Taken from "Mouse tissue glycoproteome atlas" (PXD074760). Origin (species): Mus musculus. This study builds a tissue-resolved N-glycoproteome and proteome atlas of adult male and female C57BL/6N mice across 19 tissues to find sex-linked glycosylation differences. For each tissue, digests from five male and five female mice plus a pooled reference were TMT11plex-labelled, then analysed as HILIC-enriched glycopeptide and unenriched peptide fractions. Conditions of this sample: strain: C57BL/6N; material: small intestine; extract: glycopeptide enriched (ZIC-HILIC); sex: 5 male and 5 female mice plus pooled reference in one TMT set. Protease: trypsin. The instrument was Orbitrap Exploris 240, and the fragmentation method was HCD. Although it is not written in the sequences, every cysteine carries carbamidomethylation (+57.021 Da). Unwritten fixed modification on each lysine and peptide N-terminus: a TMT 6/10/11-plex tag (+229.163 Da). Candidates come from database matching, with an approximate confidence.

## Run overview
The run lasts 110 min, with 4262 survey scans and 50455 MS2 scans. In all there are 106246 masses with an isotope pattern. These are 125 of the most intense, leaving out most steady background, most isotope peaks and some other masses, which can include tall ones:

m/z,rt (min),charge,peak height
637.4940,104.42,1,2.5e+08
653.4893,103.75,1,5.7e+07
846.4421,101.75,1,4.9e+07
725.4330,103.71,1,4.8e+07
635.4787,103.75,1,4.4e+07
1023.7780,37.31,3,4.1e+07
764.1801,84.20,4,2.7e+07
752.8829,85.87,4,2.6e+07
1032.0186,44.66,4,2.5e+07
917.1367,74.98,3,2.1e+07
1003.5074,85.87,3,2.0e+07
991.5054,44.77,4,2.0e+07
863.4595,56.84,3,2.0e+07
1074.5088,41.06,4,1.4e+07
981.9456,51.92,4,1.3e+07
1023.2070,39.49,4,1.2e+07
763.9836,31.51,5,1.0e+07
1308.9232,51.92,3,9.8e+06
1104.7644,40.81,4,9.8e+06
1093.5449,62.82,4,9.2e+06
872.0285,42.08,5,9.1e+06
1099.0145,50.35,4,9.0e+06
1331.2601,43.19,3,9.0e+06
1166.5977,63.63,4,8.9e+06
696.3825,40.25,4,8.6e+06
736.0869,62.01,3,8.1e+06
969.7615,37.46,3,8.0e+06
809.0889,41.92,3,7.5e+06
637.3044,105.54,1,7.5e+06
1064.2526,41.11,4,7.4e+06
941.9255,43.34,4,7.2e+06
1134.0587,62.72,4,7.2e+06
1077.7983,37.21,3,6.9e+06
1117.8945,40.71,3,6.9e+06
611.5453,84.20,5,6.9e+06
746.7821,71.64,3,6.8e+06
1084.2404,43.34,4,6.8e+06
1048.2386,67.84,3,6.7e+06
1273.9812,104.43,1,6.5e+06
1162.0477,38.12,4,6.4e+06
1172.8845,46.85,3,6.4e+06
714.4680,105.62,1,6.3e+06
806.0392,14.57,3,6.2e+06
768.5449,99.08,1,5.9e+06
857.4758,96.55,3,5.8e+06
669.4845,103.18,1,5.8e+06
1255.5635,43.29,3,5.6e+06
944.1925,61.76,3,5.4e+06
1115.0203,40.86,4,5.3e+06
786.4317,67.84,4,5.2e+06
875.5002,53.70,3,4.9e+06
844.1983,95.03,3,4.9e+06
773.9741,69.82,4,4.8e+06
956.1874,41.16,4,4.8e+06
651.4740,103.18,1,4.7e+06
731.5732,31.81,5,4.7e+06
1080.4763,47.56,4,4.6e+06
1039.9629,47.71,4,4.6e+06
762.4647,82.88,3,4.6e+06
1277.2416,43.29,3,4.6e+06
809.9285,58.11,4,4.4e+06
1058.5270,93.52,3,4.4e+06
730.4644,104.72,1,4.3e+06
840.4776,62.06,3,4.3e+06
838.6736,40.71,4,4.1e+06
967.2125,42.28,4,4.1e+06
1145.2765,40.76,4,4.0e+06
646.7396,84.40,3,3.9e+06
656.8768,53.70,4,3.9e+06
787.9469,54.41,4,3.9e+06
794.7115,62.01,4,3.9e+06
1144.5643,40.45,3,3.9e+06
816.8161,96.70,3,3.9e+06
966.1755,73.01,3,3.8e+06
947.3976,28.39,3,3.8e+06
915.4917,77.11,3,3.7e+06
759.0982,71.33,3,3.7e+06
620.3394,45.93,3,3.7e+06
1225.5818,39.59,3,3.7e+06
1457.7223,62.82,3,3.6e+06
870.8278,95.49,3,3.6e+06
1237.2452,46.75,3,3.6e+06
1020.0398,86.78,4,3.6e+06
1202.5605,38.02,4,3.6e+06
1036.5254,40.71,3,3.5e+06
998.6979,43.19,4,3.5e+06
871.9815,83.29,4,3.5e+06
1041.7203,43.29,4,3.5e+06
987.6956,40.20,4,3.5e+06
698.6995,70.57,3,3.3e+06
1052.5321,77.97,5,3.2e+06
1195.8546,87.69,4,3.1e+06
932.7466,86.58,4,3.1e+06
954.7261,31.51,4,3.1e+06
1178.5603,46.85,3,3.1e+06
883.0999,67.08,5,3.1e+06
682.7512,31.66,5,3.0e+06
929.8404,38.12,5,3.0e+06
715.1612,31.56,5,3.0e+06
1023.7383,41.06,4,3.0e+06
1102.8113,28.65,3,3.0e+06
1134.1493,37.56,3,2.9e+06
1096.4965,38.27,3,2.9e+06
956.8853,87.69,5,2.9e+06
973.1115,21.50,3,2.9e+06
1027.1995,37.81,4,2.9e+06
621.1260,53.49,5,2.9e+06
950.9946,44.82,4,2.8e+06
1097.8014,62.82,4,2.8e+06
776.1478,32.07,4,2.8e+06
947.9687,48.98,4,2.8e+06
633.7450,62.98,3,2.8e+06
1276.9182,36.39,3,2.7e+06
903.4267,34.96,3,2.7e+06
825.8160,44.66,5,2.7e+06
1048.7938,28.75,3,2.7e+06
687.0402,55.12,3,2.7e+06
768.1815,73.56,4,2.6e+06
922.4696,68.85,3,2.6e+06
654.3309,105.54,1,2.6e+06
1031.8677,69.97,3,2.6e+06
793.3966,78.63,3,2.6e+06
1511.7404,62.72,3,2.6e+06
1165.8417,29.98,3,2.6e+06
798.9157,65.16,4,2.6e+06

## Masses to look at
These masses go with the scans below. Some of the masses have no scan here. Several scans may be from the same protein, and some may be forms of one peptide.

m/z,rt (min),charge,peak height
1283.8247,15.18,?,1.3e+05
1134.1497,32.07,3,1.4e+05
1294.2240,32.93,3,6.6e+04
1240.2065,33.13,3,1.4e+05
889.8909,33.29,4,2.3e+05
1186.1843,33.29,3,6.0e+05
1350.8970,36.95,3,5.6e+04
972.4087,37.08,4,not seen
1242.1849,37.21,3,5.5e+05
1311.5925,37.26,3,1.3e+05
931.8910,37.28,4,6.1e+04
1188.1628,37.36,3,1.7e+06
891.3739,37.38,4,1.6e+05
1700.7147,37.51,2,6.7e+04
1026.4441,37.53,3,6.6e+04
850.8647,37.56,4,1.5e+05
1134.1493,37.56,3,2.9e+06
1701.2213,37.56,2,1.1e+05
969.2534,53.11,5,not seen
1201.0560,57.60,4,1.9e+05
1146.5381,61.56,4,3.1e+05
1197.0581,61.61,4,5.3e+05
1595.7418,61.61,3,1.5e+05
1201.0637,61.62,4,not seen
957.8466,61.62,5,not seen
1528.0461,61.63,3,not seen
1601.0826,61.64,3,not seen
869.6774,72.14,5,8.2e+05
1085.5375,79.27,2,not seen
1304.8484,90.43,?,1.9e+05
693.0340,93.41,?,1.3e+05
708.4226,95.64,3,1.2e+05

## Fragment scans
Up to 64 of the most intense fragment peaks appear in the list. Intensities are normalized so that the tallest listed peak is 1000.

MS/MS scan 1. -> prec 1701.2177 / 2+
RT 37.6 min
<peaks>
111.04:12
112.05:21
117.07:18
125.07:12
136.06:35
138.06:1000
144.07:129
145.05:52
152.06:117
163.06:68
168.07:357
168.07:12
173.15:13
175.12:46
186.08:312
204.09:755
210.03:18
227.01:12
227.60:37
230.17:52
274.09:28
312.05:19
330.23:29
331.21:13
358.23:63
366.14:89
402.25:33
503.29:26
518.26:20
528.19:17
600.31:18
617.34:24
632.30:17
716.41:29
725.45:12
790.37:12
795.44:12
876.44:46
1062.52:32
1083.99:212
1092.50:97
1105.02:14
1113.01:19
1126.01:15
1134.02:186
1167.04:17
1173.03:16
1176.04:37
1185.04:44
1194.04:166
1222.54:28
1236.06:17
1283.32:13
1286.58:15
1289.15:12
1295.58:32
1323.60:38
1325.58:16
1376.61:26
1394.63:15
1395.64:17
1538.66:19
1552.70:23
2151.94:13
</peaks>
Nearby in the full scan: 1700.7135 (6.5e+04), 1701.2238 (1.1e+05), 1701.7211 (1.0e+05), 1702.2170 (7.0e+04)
Peptide call: QCNGTATCWCVNTAGVR carrying about 1216 Da of N-glycan of unsettled composition, taking the precursor as the M+1 isotope peak
Estimated confidence: 90%
Peak labels:
y1: 175.12
y3: 331.21
y4: 402.25
y5: 503.29
y6: 617.34
y7: 716.41
y8: 876.44
y9: 1062.52
y10: 1222.54
y11: 1323.60
y12: 1394.63
y14: 1552.70
b1: 358.23
b2: 518.26
b3: 632.30
b5: 790.37
y6-17: 600.31
a1: 330.23
HexNAc fragment: 138.06
HexNAc fragment: 144.07
HexNAc-2H2O: 168.07
HexNAc-H2O: 186.08
HexNAc: 204.09
HexHexNAc: 366.14
Hex2HexNAc: 528.19
Y0(2+): 1092.50
Y1(2+): 1194.04
Y2(2+): 1295.58
Y5(2+): 1538.66
cleaved tag: 230.17
y12 M+1: 1395.64

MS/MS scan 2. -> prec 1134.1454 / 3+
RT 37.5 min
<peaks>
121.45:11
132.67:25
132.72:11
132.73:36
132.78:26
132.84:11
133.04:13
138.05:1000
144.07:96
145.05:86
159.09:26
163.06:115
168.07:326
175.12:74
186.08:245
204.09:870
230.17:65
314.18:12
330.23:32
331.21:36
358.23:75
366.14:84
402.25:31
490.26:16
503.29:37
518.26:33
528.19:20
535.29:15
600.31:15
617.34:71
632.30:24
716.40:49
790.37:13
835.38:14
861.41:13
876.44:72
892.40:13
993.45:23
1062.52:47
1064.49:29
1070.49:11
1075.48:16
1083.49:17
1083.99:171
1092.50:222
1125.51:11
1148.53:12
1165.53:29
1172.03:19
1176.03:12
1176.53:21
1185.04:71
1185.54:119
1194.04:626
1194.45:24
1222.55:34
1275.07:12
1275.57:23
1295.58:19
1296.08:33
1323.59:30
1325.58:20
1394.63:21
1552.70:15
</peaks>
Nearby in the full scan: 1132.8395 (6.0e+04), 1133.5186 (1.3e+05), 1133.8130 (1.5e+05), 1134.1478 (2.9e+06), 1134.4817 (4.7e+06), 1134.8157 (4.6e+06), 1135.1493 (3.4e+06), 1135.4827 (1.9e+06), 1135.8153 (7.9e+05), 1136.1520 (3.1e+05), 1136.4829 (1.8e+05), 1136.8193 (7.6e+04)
Peptide call: QCN(HexNAc2Hex5)GTATCWCVNTAGVR
Estimated confidence: 90%
Peak labels:
y1: 175.12
y3: 331.21
y4: 402.25
y5: 503.29
y6: 617.34
y7: 716.40
y8: 876.44
y9: 1062.52
y10: 1222.55
y11: 1323.59
y12: 1394.63
y14: 1552.70
b1: 358.23
b2: 518.26
b3: 632.30
b5: 790.37
b6: 861.41
y3-17: 314.18
y6-17: 600.31
a1: 330.23
a2: 490.26
HexNAc fragment: 138.05
HexNAc fragment: 144.07
HexNAc-2H2O: 168.07
HexNAc-H2O: 186.08
HexNAc: 204.09
HexHexNAc: 366.14
Hex2HexNAc: 528.19
Y0(2+): 1092.50
Y1(2+): 1194.04
Y2(2+): 1295.58
imm(C(cam)): 133.04
imm(W): 159.09
cleaved tag: 230.17
Y2(2+) M+1: 1296.08

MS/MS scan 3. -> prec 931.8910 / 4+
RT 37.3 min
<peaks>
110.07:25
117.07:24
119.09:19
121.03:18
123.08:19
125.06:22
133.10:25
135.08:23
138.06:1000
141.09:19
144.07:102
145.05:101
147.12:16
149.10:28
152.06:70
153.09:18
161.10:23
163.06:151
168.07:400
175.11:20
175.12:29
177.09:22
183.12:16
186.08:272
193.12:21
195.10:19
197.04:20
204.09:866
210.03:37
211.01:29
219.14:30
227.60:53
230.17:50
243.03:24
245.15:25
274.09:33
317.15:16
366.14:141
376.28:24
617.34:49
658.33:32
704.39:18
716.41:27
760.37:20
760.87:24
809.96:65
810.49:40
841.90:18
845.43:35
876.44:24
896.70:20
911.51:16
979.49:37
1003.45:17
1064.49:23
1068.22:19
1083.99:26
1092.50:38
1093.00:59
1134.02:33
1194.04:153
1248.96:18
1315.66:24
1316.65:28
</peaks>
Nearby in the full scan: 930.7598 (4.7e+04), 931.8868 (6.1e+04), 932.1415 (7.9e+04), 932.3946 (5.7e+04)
Peptide call: QCN(HexNAc2Hex7)GTATCWCVNTAGVR
Estimated confidence: 90%
Peak labels:
y1: 175.12
y6: 617.34
y7: 716.41
y8: 876.44
HexNAc fragment: 138.06
HexNAc fragment: 144.07
HexNAc-2H2O: 168.07
HexNAc-H2O: 186.08
HexNAc: 204.09
HexHexNAc: 366.14
Y0(2+): 1092.50
Y1(2+): 1194.04
cleaved tag: 230.17
Y0(2+) M+1: 1093.00

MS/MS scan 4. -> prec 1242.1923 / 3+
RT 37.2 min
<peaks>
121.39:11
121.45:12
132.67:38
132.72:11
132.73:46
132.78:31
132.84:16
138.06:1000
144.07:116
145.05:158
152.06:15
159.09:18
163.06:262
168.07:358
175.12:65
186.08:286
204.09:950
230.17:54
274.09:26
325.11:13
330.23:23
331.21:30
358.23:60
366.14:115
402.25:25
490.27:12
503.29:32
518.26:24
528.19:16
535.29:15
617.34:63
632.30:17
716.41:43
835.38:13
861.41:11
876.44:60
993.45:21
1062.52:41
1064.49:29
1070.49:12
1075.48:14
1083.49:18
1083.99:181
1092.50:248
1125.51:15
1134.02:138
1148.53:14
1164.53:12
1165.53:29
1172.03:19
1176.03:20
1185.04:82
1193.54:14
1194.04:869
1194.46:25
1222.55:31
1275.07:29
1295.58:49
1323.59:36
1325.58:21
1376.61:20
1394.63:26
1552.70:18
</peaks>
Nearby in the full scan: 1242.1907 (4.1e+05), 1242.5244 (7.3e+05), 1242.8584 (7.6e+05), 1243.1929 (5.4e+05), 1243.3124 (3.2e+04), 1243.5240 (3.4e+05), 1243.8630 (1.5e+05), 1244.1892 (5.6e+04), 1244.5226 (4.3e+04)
Peptide call: QCNGTATCWCVNTAGVR with an N-glycan of about 1541 Da, composition not settled
Estimated confidence: 90%
Peak labels:
y1: 175.12
y3: 331.21
y4: 402.25
y5: 503.29
y6: 617.34
y7: 716.41
y8: 876.44
y9: 1062.52
y10: 1222.55
y11: 1323.59
y12: 1394.63
y14: 1552.70
b1: 358.23
b2: 518.26
b3: 632.30
b6: 861.41
a1: 330.23
a2: 490.27
HexNAc fragment: 138.06
HexNAc fragment: 144.07
HexNAc-2H2O: 168.07
HexNAc-H2O: 186.08
HexNAc: 204.09
HexHexNAc: 366.14
Hex2HexNAc: 528.19
Y0(2+): 1092.50
Y1(2+): 1194.04
Y2(2+): 1295.58
imm(W): 159.09
cleaved tag: 230.17

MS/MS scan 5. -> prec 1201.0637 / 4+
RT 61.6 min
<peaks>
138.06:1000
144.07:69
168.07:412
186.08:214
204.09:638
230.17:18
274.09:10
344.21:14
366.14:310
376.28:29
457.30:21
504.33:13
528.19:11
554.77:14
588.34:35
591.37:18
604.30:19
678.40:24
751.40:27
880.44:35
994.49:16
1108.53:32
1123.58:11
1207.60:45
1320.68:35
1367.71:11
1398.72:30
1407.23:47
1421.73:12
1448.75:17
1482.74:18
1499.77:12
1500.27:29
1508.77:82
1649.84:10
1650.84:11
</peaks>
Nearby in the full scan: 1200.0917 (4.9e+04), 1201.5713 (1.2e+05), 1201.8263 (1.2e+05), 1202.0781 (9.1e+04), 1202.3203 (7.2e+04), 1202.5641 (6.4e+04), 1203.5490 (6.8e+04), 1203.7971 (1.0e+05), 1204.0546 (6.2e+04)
Peptide call: NIMYENNVITIDLMQNSSQK with an N-glycan of about 1988 Da, composition not settled
Estimated confidence: 90%
Peak labels:
y1: 376.28
y2: 504.33
y3: 591.37
y4: 678.40
b1: 344.21
b2: 457.30
b3: 588.34
b4: 751.40
b5: 880.44
b6: 994.49
b7: 1108.53
b8: 1207.60
b9: 1320.68
b10: 1421.73
b12: 1649.84
HexNAc fragment: 138.06
HexNAc fragment: 144.07
HexNAc-2H2O: 168.07
HexNAc-H2O: 186.08
HexNAc: 204.09
HexHexNAc: 366.14
Hex2HexNAc: 528.19
Y0(2+): 1407.23
Y1(2+): 1508.77
cleaved tag: 230.17
b12 M+1: 1650.84

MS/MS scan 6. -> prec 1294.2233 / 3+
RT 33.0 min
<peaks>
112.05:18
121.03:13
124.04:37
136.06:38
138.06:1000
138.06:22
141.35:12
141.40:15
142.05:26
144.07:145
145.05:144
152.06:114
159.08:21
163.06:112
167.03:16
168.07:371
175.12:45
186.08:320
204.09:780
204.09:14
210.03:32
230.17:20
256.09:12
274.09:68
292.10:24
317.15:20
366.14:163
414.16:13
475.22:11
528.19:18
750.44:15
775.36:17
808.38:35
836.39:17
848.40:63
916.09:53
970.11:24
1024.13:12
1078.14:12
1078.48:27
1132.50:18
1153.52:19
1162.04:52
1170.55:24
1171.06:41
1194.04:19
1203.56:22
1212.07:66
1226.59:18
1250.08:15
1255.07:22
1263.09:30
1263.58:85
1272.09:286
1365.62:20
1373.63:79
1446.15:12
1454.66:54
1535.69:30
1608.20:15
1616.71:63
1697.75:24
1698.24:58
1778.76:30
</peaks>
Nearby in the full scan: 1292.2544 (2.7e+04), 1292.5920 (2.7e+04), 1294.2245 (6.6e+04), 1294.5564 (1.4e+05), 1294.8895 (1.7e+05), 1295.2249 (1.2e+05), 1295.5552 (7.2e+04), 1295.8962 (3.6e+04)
Peptide call: none found

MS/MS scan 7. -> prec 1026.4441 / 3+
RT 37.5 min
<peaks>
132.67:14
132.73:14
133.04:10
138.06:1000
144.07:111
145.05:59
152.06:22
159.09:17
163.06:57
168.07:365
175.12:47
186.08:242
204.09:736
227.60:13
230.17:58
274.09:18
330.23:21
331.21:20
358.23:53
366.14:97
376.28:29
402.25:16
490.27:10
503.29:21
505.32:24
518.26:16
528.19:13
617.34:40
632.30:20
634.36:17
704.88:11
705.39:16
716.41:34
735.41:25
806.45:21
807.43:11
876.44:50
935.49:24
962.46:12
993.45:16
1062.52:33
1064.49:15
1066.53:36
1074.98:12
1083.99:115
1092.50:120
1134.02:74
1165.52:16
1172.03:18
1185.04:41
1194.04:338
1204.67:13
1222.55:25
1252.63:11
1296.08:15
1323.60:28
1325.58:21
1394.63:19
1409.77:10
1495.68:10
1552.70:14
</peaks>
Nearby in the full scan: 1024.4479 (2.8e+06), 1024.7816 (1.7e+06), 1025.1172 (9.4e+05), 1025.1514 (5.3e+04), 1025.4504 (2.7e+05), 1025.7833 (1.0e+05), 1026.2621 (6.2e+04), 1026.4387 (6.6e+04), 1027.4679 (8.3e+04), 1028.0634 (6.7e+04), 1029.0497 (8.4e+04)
Peptide call: QCN(HexNAc2Hex3)GTATCWCVNTAGVR with an M+1 precursor
Estimated confidence: 90%
Peak labels:
y1: 175.12
y3: 331.21
y4: 402.25
y5: 503.29
y6: 617.34
y7: 716.41
y8: 876.44
y9: 1062.52
y10: 1222.55
y11: 1323.60
y12: 1394.63
y13: 1495.68
y14: 1552.70
b1: 358.23
b2: 518.26
b3: 632.30
b7: 962.46
a1: 330.23
a2: 490.27
HexNAc fragment: 138.06
HexNAc fragment: 144.07
HexNAc-2H2O: 168.07
HexNAc-H2O: 186.08
HexNAc: 204.09
HexHexNAc: 366.14
Hex2HexNAc: 528.19
Y0(2+): 1092.50
Y1(2+): 1194.04
imm(C(cam)): 133.04
imm(W): 159.09
cleaved tag: 230.17

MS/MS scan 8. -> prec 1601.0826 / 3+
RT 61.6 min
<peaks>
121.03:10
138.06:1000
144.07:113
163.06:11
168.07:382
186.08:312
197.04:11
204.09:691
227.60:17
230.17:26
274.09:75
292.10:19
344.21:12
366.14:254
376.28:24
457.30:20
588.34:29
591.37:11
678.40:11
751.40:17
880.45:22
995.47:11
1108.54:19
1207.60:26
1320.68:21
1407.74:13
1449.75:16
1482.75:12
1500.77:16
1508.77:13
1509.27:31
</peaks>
Peptide call: no peptide assigned

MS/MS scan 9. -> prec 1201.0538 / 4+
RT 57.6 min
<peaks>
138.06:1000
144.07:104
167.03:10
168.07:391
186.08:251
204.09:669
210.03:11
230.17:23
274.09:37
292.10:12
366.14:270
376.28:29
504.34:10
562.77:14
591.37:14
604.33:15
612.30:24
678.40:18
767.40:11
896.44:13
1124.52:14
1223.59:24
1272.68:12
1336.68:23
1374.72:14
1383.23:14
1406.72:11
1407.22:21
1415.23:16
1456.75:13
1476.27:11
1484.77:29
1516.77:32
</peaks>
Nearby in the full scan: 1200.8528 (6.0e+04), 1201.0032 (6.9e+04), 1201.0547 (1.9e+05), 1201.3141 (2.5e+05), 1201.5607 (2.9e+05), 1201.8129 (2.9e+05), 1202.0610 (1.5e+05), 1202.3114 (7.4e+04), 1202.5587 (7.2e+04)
Peptide call: NIM(ox)YENNVITIDLMQNSSQK with an N-glycan of about 1972 Da, composition not settled
Estimated confidence: 90%
Peak labels:
y1: 376.28
y2: 504.34
y3: 591.37
y4: 678.40
b3: 604.33
b4: 767.40
b5: 896.44
b7: 1124.52
b8: 1223.59
b9: 1336.68
y10-18: 1374.72
b9-64: 1272.68
HexNAc fragment: 138.06
HexNAc fragment: 144.07
HexNAc-2H2O: 168.07
HexNAc-H2O: 186.08
HexNAc: 204.09
HexHexNAc: 366.14
Y0(2+): 1415.23
Y1(2+): 1516.77
cleaved tag: 230.17

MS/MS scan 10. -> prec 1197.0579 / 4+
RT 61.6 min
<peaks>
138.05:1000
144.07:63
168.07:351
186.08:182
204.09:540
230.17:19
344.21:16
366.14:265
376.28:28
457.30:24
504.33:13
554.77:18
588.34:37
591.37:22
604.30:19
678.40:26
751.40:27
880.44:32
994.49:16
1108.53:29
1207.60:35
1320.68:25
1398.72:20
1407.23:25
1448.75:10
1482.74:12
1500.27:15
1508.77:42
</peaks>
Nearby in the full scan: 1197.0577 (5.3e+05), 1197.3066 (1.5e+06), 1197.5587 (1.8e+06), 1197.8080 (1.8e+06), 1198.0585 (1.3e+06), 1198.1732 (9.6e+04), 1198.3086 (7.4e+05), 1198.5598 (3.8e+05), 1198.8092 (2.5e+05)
Peptide call: NIMYENNVITIDLMQNSSQK carrying about 1972 Da of N-glycan of unsettled composition
Estimated confidence: 90%
Peak labels:
y1: 376.28
y2: 504.33
y3: 591.37
y4: 678.40
b1: 344.21
b2: 457.30
b3: 588.34
b4: 751.40
b5: 880.44
b6: 994.49
b7: 1108.53
b8: 1207.60
b9: 1320.68
HexNAc fragment: 138.05
HexNAc fragment: 144.07
HexNAc-2H2O: 168.07
HexNAc-H2O: 186.08
HexNAc: 204.09
HexHexNAc: 366.14
Y0(2+): 1407.23
Y1(2+): 1508.77
cleaved tag: 230.17

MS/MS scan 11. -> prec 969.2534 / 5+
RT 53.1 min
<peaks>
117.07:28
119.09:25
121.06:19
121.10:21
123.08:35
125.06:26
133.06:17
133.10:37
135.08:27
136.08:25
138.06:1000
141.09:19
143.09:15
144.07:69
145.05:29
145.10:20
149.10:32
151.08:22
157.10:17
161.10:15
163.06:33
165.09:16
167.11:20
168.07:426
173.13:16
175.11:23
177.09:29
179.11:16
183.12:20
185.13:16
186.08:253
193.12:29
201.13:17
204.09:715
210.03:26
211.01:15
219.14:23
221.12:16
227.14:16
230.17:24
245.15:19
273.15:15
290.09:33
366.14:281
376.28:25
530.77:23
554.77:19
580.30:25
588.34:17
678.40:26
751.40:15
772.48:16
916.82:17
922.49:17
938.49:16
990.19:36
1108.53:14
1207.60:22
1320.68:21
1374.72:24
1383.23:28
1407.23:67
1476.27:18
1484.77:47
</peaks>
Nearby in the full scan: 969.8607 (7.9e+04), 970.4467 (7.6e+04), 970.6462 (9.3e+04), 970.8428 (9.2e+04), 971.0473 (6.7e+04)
Peptide call: unknown

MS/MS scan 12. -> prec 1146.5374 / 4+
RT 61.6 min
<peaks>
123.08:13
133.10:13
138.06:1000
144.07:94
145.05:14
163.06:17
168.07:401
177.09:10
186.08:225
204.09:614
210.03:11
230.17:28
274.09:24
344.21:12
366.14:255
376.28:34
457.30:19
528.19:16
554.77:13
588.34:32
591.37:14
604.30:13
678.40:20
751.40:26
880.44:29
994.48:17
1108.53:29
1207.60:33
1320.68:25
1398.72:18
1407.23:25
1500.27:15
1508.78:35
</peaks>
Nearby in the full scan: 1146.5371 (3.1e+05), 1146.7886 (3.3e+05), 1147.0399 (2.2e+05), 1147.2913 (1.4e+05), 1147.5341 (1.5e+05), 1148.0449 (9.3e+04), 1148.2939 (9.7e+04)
Peptide call: NIMYENNVITIDLMQNSSQK plus an N-glycan near 1769 Da; its composition is open, taking the precursor as the M+1 isotope peak
Estimated confidence: 90%
Peak labels:
y1: 376.28
y3: 591.37
y4: 678.40
b1: 344.21
b2: 457.30
b3: 588.34
b4: 751.40
b5: 880.44
b6: 994.48
b7: 1108.53
b8: 1207.60
b9: 1320.68
HexNAc fragment: 138.06
HexNAc fragment: 144.07
HexNAc-2H2O: 168.07
HexNAc-H2O: 186.08
HexNAc: 204.09
HexHexNAc: 366.14
Hex2HexNAc: 528.19
Y0(2+): 1407.23
Y1(2+): 1508.78
cleaved tag: 230.17

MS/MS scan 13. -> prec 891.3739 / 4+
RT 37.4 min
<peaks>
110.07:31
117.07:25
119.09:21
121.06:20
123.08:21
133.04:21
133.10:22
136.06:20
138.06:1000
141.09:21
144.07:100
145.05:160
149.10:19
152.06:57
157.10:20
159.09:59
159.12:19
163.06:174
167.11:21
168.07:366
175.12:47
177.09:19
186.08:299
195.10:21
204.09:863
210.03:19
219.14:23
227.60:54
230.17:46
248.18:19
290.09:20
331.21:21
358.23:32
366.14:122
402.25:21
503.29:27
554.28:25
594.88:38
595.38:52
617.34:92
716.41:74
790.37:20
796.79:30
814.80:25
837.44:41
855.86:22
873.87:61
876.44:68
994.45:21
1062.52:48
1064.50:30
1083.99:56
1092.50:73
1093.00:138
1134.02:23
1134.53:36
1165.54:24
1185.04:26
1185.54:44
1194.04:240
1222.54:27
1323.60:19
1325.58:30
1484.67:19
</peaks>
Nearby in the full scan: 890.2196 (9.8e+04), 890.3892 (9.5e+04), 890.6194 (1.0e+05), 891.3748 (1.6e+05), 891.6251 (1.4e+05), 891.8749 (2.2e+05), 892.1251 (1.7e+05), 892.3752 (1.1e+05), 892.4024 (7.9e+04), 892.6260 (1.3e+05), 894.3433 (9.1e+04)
Peptide call: QCN(HexNAc2Hex6)GTATCWCVNTAGVR
Estimated confidence: 90%
Peak labels:
y1: 175.12
y3: 331.21
y4: 402.25
y5: 503.29
y6: 617.34
y7: 716.41
y8: 876.44
y9: 1062.52
y10: 1222.54
y11: 1323.60
b1: 358.23
b5: 790.37
HexNAc fragment: 138.06
HexNAc fragment: 144.07
HexNAc-2H2O: 168.07
HexNAc-H2O: 186.08
HexNAc: 204.09
HexHexNAc: 366.14
Y0(2+): 1092.50
Y1(2+): 1194.04
imm(C(cam)): 133.04
imm(W): 159.09
cleaved tag: 230.17
Y0(2+) M+1: 1093.00

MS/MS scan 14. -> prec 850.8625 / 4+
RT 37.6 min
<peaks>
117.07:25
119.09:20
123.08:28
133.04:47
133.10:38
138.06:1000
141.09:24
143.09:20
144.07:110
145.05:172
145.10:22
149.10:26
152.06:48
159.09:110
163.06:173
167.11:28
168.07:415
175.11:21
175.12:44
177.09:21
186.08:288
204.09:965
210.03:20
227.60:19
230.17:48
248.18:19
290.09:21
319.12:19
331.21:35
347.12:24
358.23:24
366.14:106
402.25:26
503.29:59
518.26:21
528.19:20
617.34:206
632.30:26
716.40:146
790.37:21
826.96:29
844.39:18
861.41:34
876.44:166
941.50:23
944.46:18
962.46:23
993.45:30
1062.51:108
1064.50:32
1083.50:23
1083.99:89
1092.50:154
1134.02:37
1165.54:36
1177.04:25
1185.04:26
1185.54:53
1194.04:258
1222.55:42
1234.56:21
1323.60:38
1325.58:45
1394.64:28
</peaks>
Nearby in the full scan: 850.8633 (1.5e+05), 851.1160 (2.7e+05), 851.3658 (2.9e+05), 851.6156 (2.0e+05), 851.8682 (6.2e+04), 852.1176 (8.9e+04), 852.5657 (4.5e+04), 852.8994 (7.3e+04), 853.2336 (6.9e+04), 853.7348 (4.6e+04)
Peptide call: QCN(HexNAc2Hex5)GTATCWCVNTAGVR
Estimated confidence: 90%
Peak labels:
y1: 175.12
y3: 331.21
y4: 402.25
y5: 503.29
y6: 617.34
y7: 716.40
y8: 876.44
y9: 1062.51
y10: 1222.55
y11: 1323.60
y12: 1394.64
b1: 358.23
b2: 518.26
b3: 632.30
b5: 790.37
b6: 861.41
b7: 962.46
b6-17: 844.39
b7-18: 944.46
HexNAc fragment: 138.06
HexNAc fragment: 144.07
HexNAc-2H2O: 168.07
HexNAc-H2O: 186.08
HexNAc: 204.09
HexHexNAc: 366.14
Hex2HexNAc: 528.19
Y0(2+): 1092.50
Y1(2+): 1194.04
internal CW-28: 319.12
internal CW: 347.12
imm(C(cam)): 133.04
imm(W): 159.09
cleaved tag: 230.17

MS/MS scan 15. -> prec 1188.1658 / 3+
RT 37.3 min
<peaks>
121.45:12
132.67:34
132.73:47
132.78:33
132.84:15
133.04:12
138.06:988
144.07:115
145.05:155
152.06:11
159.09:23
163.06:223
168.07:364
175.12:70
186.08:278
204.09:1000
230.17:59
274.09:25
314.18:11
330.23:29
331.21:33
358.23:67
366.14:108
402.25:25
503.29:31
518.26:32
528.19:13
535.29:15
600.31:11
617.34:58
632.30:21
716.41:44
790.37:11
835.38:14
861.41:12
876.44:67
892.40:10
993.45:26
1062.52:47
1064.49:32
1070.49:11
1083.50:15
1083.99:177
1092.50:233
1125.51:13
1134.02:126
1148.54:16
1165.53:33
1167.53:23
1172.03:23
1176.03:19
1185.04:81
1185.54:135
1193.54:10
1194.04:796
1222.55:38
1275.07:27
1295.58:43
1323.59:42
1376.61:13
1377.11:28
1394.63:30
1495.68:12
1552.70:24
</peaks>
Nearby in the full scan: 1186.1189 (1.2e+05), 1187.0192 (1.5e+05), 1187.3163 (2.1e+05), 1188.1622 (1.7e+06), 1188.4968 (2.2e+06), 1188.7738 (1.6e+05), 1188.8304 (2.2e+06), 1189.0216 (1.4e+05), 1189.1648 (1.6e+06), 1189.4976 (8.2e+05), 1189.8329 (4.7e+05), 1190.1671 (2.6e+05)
Peptide call: QCN(HexNAc2Hex6)GTATCWCVNTAGVR
Estimated confidence: 90%
Peak labels:
y1: 175.12
y3: 331.21
y4: 402.25
y5: 503.29
y6: 617.34
y7: 716.41
y8: 876.44
y9: 1062.52
y10: 1222.55
y11: 1323.59
y12: 1394.63
y13: 1495.68
y14: 1552.70
b1: 358.23
b2: 518.26
b3: 632.30
b5: 790.37
b6: 861.41
y3-17: 314.18
y6-17: 600.31
y12-18: 1376.61
a1: 330.23
HexNAc fragment: 138.06
HexNAc fragment: 144.07
HexNAc-2H2O: 168.07
HexNAc-H2O: 186.08
HexNAc: 204.09
HexHexNAc: 366.14
Hex2HexNAc: 528.19
Y0(2+): 1092.50
Y1(2+): 1194.04
Y2(2+): 1295.58
imm(C(cam)): 133.04
imm(W): 159.09
cleaved tag: 230.17

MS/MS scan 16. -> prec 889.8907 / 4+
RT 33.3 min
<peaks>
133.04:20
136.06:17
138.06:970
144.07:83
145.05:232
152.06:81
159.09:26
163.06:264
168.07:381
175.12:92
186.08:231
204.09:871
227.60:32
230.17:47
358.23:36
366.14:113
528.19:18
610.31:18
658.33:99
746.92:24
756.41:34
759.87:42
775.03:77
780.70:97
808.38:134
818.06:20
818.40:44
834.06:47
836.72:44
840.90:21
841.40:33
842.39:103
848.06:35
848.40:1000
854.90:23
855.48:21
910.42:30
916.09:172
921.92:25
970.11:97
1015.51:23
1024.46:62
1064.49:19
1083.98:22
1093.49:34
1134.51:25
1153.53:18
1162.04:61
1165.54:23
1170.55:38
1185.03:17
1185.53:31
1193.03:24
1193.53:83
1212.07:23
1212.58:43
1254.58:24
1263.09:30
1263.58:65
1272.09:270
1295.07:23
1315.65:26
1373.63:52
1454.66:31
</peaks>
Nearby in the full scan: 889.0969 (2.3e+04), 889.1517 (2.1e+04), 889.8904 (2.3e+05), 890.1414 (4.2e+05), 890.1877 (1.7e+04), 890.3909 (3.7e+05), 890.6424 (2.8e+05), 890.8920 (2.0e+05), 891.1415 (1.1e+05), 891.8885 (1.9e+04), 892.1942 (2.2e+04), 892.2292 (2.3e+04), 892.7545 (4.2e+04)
Peptide call: unassigned

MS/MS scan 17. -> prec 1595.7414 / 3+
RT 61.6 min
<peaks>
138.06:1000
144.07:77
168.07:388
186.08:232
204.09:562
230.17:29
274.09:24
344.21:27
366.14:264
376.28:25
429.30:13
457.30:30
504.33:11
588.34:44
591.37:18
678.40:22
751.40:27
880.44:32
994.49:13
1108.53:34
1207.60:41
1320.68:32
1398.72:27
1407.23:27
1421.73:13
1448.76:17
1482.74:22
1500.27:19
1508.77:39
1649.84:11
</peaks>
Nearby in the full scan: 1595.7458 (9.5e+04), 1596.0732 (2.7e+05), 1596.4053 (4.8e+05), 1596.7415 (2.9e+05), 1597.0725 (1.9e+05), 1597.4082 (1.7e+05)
Peptide call: NIMYENNVITIDLMQNSSQK with an N-glycan of about 1972 Da, composition not settled
Estimated confidence: 90%
Peak labels:
y1: 376.28
y2: 504.33
y3: 591.37
y4: 678.40
b1: 344.21
b2: 457.30
b3: 588.34
b4: 751.40
b5: 880.44
b6: 994.49
b7: 1108.53
b8: 1207.60
b9: 1320.68
b10: 1421.73
b12: 1649.84
a2: 429.30
HexNAc fragment: 138.06
HexNAc fragment: 144.07
HexNAc-2H2O: 168.07
HexNAc-H2O: 186.08
HexNAc: 204.09
HexHexNAc: 366.14
Y0(2+): 1407.23
Y1(2+): 1508.77
cleaved tag: 230.17

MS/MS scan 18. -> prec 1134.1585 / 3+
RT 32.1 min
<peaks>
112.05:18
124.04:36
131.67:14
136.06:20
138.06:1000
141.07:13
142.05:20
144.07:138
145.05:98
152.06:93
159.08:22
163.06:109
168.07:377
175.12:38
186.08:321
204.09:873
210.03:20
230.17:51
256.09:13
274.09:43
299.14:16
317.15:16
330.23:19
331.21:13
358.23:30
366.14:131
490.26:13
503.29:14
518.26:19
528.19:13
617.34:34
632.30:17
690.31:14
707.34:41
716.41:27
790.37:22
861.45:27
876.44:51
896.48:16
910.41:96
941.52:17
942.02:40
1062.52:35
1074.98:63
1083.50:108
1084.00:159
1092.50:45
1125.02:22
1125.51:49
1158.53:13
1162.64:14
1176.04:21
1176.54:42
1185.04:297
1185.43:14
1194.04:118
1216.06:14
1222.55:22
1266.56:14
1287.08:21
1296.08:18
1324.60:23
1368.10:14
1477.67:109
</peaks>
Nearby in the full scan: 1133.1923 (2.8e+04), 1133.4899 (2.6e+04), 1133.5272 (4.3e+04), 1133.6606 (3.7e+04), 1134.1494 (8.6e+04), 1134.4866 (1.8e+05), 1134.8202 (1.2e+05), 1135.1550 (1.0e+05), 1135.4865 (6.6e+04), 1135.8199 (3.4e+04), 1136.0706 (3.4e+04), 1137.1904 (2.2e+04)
Peptide call: QCNGTATCWCVNTAGVR, glycosylated (about 1216 Da of glycan, composition uncertain)
Estimated confidence: 90%
Peak labels:
y1: 175.12
y3: 331.21
y5: 503.29
y6: 617.34
y7: 716.41
y8: 876.44
y9: 1062.52
y10: 1222.55
b1: 358.23
b2: 518.26
b3: 632.30
b5: 790.37
y13-18: 1477.67
a1: 330.23
a2: 490.26
HexNAc fragment: 138.06
HexNAc fragment: 144.07
HexNAc-2H2O: 168.07
HexNAc-H2O: 186.08
HexNAc: 204.09
HexHexNAc: 366.14
Hex2HexNAc: 528.19
Y0(2+): 1092.50
Y1(2+): 1194.04
internal GT-18: 141.07
internal GT: 159.08
cleaved tag: 230.17

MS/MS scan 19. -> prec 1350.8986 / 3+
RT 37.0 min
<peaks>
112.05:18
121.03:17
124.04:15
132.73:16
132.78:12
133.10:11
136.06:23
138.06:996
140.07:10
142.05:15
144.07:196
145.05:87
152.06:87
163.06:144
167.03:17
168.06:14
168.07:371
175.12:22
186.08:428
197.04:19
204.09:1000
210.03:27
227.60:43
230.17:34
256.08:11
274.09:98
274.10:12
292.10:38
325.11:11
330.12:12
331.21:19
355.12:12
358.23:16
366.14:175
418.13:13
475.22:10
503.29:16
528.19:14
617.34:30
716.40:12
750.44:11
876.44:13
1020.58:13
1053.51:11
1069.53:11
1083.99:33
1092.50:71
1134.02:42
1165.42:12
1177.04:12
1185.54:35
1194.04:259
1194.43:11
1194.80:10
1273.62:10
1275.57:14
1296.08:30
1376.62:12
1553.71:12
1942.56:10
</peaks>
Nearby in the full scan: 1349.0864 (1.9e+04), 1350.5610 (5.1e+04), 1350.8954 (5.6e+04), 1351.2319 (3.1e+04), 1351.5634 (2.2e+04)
Peptide call: QCNGTATCWCVNTAGVR plus an N-glycan near 1867 Da; its composition is open
Estimated confidence: 90%
Peak labels:
y1: 175.12
y3: 331.21
y5: 503.29
y6: 617.34
y7: 716.40
y8: 876.44
b1: 358.23
y12-18: 1376.62
HexNAc fragment: 138.06
HexNAc fragment: 144.07
HexNAc-2H2O: 168.07
HexNAc-H2O: 186.08
HexNAc: 204.09
HexHexNAc: 366.14
Hex2HexNAc: 528.19
Y0(2+): 1092.50
Y1(2+): 1194.04
cleaved tag: 230.17

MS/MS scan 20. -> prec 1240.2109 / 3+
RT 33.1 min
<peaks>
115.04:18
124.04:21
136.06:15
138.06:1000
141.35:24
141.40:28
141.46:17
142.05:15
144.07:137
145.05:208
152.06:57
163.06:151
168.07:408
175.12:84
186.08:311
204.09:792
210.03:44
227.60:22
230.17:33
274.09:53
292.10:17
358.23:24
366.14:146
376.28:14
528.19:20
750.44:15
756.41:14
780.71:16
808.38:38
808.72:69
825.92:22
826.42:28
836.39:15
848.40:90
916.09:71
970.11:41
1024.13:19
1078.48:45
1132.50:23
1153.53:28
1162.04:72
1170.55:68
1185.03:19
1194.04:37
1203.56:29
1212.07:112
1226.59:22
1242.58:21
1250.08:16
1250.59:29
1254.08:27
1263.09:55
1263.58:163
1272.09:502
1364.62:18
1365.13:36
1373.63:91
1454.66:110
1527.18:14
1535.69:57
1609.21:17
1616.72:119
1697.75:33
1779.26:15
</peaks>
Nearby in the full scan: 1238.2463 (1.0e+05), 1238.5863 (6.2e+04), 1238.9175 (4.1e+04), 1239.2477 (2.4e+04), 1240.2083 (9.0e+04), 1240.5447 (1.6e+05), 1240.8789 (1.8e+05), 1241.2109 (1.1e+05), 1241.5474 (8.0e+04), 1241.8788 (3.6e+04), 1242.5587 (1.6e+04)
Peptide call: no peptide assigned

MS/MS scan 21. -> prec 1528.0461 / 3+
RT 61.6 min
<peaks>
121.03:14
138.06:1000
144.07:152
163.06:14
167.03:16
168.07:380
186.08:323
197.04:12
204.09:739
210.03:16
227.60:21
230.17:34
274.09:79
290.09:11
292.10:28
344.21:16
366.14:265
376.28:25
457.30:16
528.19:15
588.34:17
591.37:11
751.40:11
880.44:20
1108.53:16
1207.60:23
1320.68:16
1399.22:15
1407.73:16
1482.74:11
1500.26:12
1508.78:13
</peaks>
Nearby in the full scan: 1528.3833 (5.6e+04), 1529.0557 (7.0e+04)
Peptide call: unassigned

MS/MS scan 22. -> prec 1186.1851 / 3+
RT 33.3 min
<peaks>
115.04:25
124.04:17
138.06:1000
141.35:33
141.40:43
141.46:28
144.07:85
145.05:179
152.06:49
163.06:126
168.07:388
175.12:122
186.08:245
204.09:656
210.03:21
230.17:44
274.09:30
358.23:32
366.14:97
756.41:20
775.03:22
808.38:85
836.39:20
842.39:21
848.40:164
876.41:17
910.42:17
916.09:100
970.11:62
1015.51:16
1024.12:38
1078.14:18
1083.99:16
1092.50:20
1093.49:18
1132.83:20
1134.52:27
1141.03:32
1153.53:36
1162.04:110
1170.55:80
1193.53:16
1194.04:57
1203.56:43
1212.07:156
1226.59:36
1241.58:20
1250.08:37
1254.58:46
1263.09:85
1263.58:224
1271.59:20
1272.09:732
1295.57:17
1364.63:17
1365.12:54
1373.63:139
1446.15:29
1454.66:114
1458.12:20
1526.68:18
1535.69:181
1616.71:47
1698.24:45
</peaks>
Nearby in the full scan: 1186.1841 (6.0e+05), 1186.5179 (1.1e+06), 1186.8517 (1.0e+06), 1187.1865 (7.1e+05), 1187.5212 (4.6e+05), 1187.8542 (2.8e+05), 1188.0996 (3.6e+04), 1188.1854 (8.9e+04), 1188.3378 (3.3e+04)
Peptide call: none found

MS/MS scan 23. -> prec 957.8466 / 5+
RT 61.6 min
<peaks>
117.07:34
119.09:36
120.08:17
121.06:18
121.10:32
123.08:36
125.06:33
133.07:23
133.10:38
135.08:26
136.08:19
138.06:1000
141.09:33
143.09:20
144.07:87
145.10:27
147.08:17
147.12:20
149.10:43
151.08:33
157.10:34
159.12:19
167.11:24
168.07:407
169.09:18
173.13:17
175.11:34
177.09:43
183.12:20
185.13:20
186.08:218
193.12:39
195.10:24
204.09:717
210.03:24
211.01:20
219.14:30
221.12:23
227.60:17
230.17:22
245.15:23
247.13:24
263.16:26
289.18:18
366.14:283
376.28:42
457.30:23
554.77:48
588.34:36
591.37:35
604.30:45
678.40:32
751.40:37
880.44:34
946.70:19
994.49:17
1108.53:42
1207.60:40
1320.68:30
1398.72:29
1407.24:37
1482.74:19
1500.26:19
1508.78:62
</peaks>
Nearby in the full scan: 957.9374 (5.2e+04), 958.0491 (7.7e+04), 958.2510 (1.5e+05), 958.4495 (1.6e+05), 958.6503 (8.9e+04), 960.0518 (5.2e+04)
Peptide call: NIMYENNVITIDLMQNSSQK carrying about 1972 Da of N-glycan of unsettled composition
Estimated confidence: 90%
Peak labels:
y1: 376.28
y3: 591.37
y4: 678.40
b2: 457.30
b3: 588.34
b4: 751.40
b5: 880.44
b6: 994.49
b7: 1108.53
b8: 1207.60
b9: 1320.68
HexNAc fragment: 138.06
HexNAc fragment: 144.07
HexNAc-2H2O: 168.07
HexNAc-H2O: 186.08
HexNAc: 204.09
HexHexNAc: 366.14
Y0(2+): 1407.24
Y1(2+): 1508.78
imm(Y): 136.08
cleaved tag: 230.17

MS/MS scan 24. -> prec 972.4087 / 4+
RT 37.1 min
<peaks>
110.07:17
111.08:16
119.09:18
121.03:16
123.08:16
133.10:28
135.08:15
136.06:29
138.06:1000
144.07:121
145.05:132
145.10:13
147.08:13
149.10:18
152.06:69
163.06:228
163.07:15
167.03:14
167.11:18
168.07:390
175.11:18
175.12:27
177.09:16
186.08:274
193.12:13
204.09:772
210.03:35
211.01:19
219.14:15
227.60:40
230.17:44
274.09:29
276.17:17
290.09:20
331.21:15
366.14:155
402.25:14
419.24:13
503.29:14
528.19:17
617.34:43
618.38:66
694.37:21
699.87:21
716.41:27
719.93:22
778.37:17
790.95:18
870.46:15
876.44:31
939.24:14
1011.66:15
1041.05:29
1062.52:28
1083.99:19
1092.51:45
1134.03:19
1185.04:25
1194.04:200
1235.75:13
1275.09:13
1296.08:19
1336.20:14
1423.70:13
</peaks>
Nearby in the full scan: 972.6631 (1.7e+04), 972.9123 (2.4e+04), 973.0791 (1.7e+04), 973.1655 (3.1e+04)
Peptide call: QCNGTATCWCVNTAGVR with an N-glycan of about 1703 Da, composition not settled
Estimated confidence: 90%
Peak labels:
y1: 175.12
y3: 331.21
y4: 402.25
y5: 503.29
y6: 617.34
y7: 716.41
y8: 876.44
y9: 1062.52
HexNAc fragment: 138.06
HexNAc fragment: 144.07
HexNAc-2H2O: 168.07
HexNAc-H2O: 186.08
HexNAc: 204.09
HexHexNAc: 366.14
Hex2HexNAc: 528.19
Y0(2+): 1092.51
Y1(2+): 1194.04
cleaved tag: 230.17

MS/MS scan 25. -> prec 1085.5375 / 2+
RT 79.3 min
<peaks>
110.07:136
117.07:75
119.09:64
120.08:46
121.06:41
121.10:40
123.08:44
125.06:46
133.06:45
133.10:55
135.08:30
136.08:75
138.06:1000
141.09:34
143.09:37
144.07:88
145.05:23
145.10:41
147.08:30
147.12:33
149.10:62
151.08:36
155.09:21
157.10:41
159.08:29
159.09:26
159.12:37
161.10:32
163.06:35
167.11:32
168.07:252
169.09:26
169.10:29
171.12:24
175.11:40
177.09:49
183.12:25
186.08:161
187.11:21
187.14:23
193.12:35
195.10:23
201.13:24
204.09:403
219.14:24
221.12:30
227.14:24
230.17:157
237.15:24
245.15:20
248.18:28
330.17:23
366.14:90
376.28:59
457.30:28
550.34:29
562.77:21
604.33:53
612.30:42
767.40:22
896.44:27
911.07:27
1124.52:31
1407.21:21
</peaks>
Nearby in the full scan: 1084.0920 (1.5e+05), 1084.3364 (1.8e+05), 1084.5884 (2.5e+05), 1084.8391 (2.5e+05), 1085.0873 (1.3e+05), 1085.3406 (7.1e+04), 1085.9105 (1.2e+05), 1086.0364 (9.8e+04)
Peptide call: NIM(ox)YENNVITIDLMQN
Estimated confidence: 45%
Peak labels:
b2: 457.30
b3: 604.33
b4: 767.40
b5: 896.44
b7: 1124.52
imm(Y): 136.08
cleaved tag: 230.17

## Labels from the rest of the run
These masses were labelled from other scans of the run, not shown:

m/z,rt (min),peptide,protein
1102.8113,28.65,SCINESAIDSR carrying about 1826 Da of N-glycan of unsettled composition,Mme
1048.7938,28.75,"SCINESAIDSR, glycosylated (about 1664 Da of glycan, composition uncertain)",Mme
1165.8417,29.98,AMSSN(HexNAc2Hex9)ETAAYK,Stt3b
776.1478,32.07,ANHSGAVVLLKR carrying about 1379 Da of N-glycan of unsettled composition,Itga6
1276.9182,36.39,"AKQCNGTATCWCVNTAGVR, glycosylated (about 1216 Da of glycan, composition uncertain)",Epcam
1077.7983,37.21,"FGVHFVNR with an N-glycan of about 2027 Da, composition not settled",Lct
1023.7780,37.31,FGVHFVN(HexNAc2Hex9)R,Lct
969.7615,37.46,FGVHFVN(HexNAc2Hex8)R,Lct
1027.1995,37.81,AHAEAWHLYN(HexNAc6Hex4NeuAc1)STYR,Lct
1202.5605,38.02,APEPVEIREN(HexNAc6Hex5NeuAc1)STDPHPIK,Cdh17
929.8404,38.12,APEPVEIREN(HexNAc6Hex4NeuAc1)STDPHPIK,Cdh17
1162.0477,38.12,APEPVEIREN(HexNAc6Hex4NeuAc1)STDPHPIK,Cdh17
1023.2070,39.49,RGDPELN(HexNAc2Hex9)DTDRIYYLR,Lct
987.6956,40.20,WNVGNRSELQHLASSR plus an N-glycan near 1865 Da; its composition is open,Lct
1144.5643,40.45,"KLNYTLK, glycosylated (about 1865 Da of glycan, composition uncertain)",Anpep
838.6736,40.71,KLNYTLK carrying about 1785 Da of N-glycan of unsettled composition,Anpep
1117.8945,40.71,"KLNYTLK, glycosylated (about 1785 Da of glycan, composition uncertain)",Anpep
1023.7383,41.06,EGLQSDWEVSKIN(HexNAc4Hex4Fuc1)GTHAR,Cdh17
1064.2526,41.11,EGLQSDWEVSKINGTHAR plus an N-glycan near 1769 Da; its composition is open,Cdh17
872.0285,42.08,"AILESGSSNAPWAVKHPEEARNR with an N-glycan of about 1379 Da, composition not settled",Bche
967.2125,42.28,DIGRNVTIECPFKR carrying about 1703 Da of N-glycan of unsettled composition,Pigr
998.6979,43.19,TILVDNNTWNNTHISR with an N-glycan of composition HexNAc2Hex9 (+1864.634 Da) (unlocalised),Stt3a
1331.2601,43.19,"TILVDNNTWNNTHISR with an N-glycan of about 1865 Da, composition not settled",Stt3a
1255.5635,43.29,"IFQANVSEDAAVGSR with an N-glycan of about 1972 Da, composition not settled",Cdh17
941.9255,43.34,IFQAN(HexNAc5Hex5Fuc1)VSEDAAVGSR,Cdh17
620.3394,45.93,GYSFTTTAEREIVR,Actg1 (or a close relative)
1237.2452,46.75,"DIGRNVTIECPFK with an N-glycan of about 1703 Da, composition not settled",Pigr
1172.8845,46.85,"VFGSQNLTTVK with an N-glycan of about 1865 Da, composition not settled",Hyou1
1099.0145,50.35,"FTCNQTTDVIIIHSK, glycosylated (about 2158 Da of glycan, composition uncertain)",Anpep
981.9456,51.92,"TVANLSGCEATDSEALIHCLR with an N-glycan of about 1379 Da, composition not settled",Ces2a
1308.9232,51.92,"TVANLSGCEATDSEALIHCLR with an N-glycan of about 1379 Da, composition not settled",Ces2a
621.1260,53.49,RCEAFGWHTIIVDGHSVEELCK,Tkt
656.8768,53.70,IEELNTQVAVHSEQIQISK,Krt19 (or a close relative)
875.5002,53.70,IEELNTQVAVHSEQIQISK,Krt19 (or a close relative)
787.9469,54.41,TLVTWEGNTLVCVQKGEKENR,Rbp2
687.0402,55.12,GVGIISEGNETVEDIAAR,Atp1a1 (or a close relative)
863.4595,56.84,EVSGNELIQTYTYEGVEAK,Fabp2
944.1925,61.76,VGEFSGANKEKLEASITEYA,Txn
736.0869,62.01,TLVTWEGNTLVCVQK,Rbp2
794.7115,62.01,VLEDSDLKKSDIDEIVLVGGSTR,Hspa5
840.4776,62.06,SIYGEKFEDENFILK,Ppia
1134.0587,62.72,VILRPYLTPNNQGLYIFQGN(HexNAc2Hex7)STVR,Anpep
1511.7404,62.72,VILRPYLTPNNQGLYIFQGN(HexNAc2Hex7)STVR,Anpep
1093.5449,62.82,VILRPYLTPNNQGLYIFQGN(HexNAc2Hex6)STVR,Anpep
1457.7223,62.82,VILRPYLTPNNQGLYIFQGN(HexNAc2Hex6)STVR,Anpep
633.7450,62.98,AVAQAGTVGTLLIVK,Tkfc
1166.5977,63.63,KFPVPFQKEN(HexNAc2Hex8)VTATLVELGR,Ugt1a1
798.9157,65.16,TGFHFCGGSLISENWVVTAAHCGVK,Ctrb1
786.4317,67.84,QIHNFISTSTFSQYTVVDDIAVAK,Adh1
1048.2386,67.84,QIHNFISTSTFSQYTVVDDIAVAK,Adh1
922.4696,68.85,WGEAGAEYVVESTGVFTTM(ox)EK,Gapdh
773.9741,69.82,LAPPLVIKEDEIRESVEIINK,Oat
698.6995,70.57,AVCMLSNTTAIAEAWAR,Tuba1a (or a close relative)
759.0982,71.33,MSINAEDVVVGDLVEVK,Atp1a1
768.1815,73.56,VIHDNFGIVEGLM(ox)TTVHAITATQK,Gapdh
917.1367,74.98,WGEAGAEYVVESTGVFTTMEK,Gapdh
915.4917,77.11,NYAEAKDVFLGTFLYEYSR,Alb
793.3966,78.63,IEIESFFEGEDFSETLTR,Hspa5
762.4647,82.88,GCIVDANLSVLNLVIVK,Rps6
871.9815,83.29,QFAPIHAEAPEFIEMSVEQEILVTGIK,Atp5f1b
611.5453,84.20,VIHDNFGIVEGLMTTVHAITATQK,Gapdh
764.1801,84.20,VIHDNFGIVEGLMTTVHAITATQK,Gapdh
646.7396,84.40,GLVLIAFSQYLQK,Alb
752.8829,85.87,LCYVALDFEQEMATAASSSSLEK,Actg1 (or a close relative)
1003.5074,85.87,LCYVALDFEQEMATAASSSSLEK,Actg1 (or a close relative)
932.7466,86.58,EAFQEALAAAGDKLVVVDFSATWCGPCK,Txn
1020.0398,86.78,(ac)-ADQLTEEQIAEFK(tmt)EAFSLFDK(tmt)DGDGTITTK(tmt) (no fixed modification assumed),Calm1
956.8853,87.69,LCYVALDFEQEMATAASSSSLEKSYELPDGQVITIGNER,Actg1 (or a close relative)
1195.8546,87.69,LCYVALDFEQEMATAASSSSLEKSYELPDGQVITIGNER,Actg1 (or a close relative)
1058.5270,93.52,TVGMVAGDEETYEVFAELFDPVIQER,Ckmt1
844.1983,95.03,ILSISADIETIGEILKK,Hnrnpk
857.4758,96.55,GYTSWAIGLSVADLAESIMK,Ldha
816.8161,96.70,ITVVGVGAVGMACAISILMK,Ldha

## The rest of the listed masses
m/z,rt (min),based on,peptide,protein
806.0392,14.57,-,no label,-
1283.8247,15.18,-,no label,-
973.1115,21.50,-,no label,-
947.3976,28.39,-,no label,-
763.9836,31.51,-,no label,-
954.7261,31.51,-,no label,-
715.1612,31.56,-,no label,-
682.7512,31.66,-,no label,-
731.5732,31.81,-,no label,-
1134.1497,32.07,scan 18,QCNGTATCWCVNTAGVR carrying about 1216 Da of N-glycan of unsettled composition,Epcam
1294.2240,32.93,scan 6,no label,-
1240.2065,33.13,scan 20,no label,-
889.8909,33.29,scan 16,no label,-
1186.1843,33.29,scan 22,no label,-
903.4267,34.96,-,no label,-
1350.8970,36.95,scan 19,"QCNGTATCWCVNTAGVR, glycosylated (about 1867 Da of glycan, composition uncertain)",Epcam
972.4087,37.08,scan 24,QCNGTATCWCVNTAGVR carrying about 1703 Da of N-glycan of unsettled composition,Epcam
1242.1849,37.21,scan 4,QCNGTATCWCVNTAGVR plus an N-glycan near 1541 Da; its composition is open,Epcam
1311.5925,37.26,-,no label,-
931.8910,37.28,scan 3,QCN(HexNAc2Hex7)GTATCWCVNTAGVR,Epcam
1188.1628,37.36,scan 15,QCN(HexNAc2Hex6)GTATCWCVNTAGVR,Epcam
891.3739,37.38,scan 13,QCN(HexNAc2Hex6)GTATCWCVNTAGVR,Epcam
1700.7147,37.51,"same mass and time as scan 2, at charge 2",QCN(HexNAc2Hex5)GTATCWCVNTAGVR,Epcam
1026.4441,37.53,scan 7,QCN(HexNAc2Hex3)GTATCWCVNTAGVR with an M+1 precursor,Epcam
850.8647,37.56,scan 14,QCN(HexNAc2Hex5)GTATCWCVNTAGVR,Epcam
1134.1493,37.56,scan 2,QCN(HexNAc2Hex5)GTATCWCVNTAGVR,Epcam
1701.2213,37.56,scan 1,"QCNGTATCWCVNTAGVR plus an N-glycan near 1216 Da; its composition is open, taking the precursor as the M+1 isotope peak",Epcam
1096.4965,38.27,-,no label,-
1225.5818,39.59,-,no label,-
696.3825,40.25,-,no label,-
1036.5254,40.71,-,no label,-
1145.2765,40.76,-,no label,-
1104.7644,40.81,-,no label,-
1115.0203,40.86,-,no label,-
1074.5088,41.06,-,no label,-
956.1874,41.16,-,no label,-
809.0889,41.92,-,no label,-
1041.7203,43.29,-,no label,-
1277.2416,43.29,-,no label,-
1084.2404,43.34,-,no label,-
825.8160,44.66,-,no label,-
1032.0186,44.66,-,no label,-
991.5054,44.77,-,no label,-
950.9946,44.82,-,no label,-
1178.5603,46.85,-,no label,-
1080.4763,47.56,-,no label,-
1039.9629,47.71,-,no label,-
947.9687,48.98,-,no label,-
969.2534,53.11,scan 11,no label,-
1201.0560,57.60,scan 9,NIM(ox)YENNVITIDLMQNSSQK carrying about 1972 Da of N-glycan of unsettled composition,Epcam
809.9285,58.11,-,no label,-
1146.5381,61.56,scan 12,"NIMYENNVITIDLMQNSSQK with an N-glycan of about 1769 Da, composition not settled, taking the precursor as the M+1 isotope peak",Epcam
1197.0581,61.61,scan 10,"NIMYENNVITIDLMQNSSQK with an N-glycan of about 1972 Da, composition not settled",Epcam
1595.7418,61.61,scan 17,"NIMYENNVITIDLMQNSSQK with an N-glycan of about 1972 Da, composition not settled",Epcam
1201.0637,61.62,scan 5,"NIMYENNVITIDLMQNSSQK with an N-glycan of about 1988 Da, composition not settled",Epcam
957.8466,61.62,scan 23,"NIMYENNVITIDLMQNSSQK with an N-glycan of about 1972 Da, composition not settled",Epcam
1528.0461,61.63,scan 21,no label,-
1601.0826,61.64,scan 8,no label,-
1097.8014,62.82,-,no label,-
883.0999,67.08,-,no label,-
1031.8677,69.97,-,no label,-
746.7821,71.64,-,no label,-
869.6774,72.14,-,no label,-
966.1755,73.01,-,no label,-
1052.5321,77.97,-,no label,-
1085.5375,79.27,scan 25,NIM(ox)YENNVITIDLMQN (only a guess),"Epcam, if the peptide is right"
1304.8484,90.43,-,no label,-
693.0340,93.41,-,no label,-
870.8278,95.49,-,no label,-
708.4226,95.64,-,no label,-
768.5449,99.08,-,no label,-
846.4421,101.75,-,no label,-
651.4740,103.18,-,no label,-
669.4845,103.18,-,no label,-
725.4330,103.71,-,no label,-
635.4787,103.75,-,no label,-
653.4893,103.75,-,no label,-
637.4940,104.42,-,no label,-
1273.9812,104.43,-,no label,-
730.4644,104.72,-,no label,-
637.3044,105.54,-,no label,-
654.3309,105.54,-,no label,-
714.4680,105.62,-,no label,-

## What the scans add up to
- Scans 1, 2, 3, 4, 5, 7, 9, 10, 12, 13, 14, 15, 17, 18, 19, 23 and 24: 2 peptides of Epithelial cell adhesion molecule (Epcam, Q99JW5). These scans cover residues 109-125 and 183-202 of its 315 residues. Scan 25 may belong here too.